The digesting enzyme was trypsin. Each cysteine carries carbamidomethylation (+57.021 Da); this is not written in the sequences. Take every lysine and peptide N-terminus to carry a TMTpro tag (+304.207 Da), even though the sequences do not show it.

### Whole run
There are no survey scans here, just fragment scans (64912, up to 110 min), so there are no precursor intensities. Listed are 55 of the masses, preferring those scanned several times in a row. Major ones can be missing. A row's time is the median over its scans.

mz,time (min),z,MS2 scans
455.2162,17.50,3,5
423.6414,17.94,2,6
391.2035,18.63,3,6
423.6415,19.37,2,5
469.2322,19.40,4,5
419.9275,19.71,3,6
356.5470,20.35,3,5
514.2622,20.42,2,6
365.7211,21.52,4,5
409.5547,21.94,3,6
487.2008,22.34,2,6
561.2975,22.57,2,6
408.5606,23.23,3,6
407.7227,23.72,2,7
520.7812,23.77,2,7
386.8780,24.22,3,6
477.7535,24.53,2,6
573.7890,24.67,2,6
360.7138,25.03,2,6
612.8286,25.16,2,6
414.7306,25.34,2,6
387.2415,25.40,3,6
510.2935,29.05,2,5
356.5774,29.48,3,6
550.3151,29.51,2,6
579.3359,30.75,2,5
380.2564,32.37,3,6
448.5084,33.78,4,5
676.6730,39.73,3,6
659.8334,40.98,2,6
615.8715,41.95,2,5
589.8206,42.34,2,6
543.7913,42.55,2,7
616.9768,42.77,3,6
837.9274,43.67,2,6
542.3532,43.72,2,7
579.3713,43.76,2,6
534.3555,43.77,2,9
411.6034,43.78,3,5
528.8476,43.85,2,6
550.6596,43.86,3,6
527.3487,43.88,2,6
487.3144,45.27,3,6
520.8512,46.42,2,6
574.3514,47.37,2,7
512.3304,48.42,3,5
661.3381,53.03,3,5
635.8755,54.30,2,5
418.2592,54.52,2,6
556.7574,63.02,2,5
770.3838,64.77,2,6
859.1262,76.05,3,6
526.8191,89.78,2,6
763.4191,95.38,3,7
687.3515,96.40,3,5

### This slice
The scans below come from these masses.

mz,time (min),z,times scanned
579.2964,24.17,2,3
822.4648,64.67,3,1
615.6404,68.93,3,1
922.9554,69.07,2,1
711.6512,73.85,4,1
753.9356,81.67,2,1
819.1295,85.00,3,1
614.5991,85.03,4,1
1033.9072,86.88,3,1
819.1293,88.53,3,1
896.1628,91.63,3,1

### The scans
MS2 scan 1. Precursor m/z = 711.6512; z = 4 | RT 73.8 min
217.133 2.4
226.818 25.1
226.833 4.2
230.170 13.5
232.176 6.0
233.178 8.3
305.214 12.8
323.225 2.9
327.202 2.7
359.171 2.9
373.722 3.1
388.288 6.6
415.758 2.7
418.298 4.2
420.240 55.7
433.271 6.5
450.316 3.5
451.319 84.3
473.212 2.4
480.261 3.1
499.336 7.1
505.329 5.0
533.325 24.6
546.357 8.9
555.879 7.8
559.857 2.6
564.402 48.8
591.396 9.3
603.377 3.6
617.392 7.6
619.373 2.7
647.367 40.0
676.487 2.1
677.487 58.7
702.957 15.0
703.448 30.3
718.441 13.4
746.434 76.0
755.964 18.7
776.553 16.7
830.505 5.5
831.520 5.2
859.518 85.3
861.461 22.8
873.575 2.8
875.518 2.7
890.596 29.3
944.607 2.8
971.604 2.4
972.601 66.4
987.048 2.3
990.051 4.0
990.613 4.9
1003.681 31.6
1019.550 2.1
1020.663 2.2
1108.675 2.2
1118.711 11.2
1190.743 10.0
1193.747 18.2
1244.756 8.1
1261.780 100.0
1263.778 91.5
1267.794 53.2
Peak annotations: -
Rank 1: unidentified

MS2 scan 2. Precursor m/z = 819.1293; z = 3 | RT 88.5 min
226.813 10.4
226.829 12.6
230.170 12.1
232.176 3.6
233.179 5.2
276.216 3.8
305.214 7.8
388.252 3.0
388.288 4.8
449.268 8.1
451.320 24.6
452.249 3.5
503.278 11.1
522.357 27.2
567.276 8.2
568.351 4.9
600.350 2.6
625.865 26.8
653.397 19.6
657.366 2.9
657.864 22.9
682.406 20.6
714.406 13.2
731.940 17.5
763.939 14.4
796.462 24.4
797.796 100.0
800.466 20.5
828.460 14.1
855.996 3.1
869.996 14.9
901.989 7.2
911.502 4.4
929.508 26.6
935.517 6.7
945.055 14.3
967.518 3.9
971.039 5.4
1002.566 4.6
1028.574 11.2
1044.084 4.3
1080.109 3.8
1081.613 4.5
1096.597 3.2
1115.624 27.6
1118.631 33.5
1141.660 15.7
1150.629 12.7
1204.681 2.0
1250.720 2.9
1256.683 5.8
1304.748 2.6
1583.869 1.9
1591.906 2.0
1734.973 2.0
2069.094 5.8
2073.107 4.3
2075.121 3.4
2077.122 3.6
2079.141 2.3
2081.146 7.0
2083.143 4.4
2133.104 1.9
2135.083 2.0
Peak annotations: y1+ (451.320); y2+ (522.357); y3+ (653.397); y4+ (800.466); y5+ (929.508); y6+ (1028.574); y7+ (1141.660); y8+ (1256.683); y11++ (945.055); y12++ (1002.566); b1+ (452.249); b2+ (567.276); b5++ (600.350); b6++ (657.864); b7++ (714.406); b8++ (763.939); b9++ (828.460); b10++ (901.989); b11++ (967.518); y5-H2O+ (911.502); b2-CH4SO+ (503.278); b6-CH4SO+ (1250.720); prec-CH4SO+++ (797.796); cleaved tag (305.214)
Rank 1: M(+15.99)DSLKDLVEFMAK [very high]

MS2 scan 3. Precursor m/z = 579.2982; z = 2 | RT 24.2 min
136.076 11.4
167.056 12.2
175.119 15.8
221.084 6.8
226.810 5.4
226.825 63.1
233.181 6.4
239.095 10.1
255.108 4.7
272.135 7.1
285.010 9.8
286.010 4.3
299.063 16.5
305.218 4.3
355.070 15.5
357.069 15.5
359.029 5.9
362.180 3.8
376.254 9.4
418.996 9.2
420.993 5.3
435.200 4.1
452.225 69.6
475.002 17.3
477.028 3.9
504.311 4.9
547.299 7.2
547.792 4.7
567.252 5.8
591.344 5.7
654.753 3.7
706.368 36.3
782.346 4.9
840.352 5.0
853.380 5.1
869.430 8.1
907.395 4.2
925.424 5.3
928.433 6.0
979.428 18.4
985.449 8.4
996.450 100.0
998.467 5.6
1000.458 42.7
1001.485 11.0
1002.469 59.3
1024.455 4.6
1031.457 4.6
Peak annotations: y1+ (175.119); y3+ (452.225); y4+ (567.252); y6+ (782.346); b1+ (376.254); b2+ (504.311); b3+ (591.344); b4+ (706.368); b5+ (869.430); y2-NH3+ (272.135); y3-NH3+ (435.200); imm. Y (136.076); cleaved tag (305.218)
Rank 1: AQSDYNR [very high]

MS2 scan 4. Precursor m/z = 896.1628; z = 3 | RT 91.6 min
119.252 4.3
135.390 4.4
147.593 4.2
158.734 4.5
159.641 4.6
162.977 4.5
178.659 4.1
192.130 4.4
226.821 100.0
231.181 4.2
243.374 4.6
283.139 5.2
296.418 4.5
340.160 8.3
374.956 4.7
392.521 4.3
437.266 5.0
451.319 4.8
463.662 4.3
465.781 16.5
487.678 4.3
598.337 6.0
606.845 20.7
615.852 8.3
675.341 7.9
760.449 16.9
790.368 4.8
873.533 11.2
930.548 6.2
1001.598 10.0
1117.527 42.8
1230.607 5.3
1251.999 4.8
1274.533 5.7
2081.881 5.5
Peak annotations: y6+ (675.341); y7+ (790.368); y10+ (1117.527); y11+ (1230.607); b4+ (760.449); b5+ (873.533); b6+ (930.548); b7+ (1001.598)
Rank 1: QVLDIGAQTLLIPMVDTAEQAR [high]

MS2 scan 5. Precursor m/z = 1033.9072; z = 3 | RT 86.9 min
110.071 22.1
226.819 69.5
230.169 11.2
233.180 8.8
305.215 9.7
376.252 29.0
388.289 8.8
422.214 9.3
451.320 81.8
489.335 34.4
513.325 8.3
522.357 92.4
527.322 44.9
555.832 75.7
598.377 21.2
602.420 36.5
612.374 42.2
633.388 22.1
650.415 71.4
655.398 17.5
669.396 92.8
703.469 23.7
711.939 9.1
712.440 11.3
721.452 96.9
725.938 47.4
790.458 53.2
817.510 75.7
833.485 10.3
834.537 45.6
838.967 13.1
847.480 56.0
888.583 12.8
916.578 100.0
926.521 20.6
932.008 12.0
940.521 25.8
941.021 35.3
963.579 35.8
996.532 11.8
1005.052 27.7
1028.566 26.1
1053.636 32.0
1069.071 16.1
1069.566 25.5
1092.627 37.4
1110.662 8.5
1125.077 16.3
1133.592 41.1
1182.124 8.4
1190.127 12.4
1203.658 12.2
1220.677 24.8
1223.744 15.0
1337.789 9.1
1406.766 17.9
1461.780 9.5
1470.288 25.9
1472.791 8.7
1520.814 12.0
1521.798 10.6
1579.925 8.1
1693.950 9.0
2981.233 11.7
Peak annotations: y1+ (451.320); y2+ (522.357); y3+ (650.415); y4+ (721.452); y5+ (834.537); y6+ (963.579); y7+ (1092.627); y8+ (1220.677); y9+ (1406.766); y10+ (1520.814); b1+ (376.252); b2+ (489.335); b3+ (602.420); b4+ (703.469); b5+ (817.510); b6+ (916.578); b7+ (1053.636); b7++ (527.322); b8+ (1110.662); b8++ (555.832); b9+ (1223.744); b9++ (612.374); b10+ (1337.789); b10++ (669.396); b11++ (725.938); b12+ (1579.925); b12++ (790.458); b13+ (1693.950); b13++ (847.480); b14++ (940.521); b16++ (1069.071); b17++ (1133.592); b18++ (1190.127); y3-NH3+ (633.388); y8-NH3+ (1203.658); b13-NH3++ (838.967); b14-NH3++ (932.008); b17-NH3++ (1125.077); a6+ (888.583); int. HGLN (422.214); imm. H (110.071); cleaved tag (305.215); b14++ M+1 (941.021); b16++ M+1 (1069.566)
Rank 1: ALLTNVHGLNLENWQEELAQAK [very high]

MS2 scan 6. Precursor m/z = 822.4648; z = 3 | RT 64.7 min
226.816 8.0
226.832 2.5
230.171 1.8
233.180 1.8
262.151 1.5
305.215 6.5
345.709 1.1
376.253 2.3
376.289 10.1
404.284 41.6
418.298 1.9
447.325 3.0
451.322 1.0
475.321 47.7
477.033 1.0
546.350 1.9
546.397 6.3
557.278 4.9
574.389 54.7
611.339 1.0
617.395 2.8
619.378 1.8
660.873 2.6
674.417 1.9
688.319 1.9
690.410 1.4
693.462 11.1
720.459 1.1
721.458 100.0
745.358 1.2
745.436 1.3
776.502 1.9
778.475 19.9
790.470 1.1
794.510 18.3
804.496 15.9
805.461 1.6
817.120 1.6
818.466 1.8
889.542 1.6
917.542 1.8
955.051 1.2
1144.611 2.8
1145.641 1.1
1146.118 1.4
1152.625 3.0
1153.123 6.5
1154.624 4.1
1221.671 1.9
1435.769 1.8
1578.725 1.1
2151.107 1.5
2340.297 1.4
Peak annotations: y5+ (557.278); y6+ (688.319); y8+ (1221.671); y8++ (611.339); y9++ (660.873); y10+ (1435.769); b1+ (418.298); b3+ (619.378); b4+ (690.410); b5+ (818.466); b6+ (917.542); b8+ (1145.641); b11++ (889.542); b12++ (955.051); b16++ (1146.118); a5+ (790.470); cleaved tag (305.215)
Rank 1: LSNAQVIDVTKMPNNGR [high]

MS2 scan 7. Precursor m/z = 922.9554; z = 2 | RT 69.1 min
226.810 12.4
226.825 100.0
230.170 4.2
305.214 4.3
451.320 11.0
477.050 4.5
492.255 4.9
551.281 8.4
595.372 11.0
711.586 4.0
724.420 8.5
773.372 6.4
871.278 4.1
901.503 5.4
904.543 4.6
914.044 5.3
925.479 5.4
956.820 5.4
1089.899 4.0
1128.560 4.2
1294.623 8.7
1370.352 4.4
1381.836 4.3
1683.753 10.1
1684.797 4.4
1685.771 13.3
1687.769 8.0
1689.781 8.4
Peak annotations: y4+ (492.255); y7+ (773.372); y11+ (1294.623); b2+ (551.281); b5+ (925.479); cleaved tag (305.214)
Rank 1: MDQFVFGSHPYGR [high]

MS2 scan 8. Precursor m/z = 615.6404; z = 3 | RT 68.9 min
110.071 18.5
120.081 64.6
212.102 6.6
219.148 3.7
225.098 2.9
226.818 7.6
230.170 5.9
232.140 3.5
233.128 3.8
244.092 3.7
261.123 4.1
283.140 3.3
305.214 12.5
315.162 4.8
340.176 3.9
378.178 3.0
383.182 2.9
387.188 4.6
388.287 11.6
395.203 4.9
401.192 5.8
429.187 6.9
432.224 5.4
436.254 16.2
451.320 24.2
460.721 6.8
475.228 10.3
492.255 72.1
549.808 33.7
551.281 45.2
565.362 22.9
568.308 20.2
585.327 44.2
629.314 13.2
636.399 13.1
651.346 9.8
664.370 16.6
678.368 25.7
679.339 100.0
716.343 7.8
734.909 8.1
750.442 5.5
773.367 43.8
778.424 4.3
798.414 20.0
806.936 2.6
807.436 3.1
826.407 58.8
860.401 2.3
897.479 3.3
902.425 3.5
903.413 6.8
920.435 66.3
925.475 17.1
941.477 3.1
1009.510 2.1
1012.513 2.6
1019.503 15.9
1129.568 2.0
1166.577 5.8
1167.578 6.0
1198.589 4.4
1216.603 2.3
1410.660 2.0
Same neutral mass as scan 7, in a different charge state and at about the same time. The peaks in common include scan 7's b2+, b5+, y4+ and y7+.
Peak annotations: y2+ (232.140); y3+ (395.203); y4+ (492.255); y5+ (629.314); y5++ (315.162); y6+ (716.343); y7+ (773.367); y7++ (387.188); y8+ (920.435); y8++ (460.721); y9+ (1019.503); y10+ (1166.577); b1+ (436.254); b2+ (551.281); b3+ (679.339); b4+ (826.407); b5+ (925.475); b7+ (1129.568); b8+ (1216.603); y3-NH3+ (378.178); y4-NH3+ (475.228); y8-H2O+ (902.425); y8-NH3+ (903.413); b8-H2O+ (1198.589); a3+ (651.346); a4+ (798.414); a5+ (897.479); int. SH (225.098); int. PY-CO (233.128); int. DQ (244.092); int. PY (261.123); int. FGSH (429.187); imm. H (110.071); imm. F (120.081); cleaved tag (305.214); y10+ M+1 (1167.578)
Rank 1: MDQFVFGSHPYGR [very high]

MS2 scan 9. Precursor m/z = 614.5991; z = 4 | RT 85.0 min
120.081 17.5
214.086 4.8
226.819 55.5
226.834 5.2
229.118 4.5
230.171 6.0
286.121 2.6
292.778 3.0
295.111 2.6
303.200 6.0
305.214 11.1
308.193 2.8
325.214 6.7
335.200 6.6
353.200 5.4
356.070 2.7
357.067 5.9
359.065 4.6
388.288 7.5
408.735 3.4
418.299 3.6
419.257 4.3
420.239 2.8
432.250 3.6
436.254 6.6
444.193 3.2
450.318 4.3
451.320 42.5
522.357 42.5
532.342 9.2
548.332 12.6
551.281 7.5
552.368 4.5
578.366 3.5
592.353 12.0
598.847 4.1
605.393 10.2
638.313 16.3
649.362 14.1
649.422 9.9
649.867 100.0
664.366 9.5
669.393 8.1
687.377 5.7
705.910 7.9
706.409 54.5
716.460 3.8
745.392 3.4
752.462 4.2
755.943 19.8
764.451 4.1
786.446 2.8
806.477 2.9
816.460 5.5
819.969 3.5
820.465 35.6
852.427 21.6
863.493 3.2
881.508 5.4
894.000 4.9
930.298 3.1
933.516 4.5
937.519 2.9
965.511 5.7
Peak annotations: y1+ (451.320); y2+ (522.357); y3+ (669.393); y3++ (335.200); y4+ (816.460); y4++ (408.735); b1+ (436.254); b2+ (551.281); b3+ (638.313); b5++ (592.353); b6++ (649.867); b7++ (706.409); b8++ (755.943); b9++ (820.465); b10++ (894.000); y3-CH4SO+ (605.393); y3-CH4SO++ (303.200); y4-CH4SO+ (752.462); y5-CH4SO+ (881.508); int. DL (229.118); int. FM(+15.99) (295.111); imm. F (120.081); cleaved tag (305.214)
Rank 1: MDSLKDLVEFM(+15.99)AK [very high]

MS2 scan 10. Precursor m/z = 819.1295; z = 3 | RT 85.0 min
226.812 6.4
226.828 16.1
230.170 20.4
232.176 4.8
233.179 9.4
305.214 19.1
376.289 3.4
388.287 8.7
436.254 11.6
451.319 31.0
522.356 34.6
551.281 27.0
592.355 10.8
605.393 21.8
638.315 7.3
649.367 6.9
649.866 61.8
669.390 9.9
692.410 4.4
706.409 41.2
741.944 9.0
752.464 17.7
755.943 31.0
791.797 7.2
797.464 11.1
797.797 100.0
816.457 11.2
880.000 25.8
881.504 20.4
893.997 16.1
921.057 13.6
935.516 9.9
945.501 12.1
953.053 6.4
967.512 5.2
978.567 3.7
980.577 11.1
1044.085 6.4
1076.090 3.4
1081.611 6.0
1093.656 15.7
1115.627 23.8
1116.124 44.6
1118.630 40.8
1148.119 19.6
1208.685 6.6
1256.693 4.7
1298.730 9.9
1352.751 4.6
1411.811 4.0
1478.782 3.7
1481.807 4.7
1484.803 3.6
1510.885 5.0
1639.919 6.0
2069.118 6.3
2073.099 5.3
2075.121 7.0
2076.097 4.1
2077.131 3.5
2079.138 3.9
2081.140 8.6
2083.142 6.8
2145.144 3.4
Same precursor as scan 2, but 4 min earlier. A modification may sit on another residue here, which would move the fragments between the two sites. Recurring here: that scan's b11++, y1+ and y2+.
Peak annotations: y1+ (451.319); y2+ (522.356); y3+ (669.390); y4+ (816.457); y5+ (945.501); y11++ (953.053); b1+ (436.254); b2+ (551.281); b3+ (638.315); b5++ (592.355); b6+ (1298.730); b6++ (649.866); b7+ (1411.811); b7++ (706.409); b8+ (1510.885); b8++ (755.943); b9+ (1639.919); b10++ (893.997); b11++ (967.512); y3-CH4SO+ (605.393); y4-CH4SO+ (752.464); y5-CH4SO+ (881.504); y6-CH4SO+ (980.577); y7-CH4SO+ (1093.656); y8-CH4SO+ (1208.685); y11-CH4SO++ (921.057); prec-CH4SO+++ (797.797); cleaved tag (305.214)
Rank 1: MDSLKDLVEFM(+15.99)AK [very high]

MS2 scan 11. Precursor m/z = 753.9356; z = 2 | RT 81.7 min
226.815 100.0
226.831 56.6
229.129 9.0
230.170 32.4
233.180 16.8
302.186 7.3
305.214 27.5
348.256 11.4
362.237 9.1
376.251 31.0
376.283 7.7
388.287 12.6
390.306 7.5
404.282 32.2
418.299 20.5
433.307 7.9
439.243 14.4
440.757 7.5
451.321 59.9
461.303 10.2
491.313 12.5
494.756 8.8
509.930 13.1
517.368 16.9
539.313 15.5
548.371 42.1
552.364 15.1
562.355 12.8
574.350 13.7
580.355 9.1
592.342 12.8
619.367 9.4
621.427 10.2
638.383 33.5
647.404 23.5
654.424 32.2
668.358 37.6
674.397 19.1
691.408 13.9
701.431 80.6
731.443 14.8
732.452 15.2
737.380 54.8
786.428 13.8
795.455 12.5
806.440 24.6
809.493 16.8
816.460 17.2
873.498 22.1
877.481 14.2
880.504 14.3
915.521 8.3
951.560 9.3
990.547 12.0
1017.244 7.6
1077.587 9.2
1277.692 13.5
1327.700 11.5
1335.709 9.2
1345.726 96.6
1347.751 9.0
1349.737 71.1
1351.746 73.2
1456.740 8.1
Peak annotations: y7+ (701.431); y8+ (816.460); y9+ (915.521); b1+ (362.237); b2+ (461.303); b3+ (592.342); b4+ (691.408); b5+ (806.440); b6+ (877.481); b7+ (990.547); b8+ (1077.587); y2-NH3+ (229.129); a2+ (433.307); cleaved tag (305.214)
Rank 1: GVMVN(+0.98)ALSLAAR [very high]

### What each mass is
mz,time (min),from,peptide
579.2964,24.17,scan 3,AQSDYNR
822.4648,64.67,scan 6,LSNAQVIDVTKMPNNGR
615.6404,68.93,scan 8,MDQFVFGSHPYGR
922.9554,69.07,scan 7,MDQFVFGSHPYGR
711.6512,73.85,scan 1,not assigned
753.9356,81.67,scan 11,GVMVN(+0.98)ALSLAAR
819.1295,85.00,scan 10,MDSLKDLVEFM(+15.99)AK
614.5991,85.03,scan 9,MDSLKDLVEFM(+15.99)AK
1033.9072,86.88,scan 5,ALLTNVHGLNLENWQEELAQAK
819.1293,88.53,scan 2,M(+15.99)DSLKDLVEFMAK
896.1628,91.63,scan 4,QVLDIGAQTLLIPMVDTAEQAR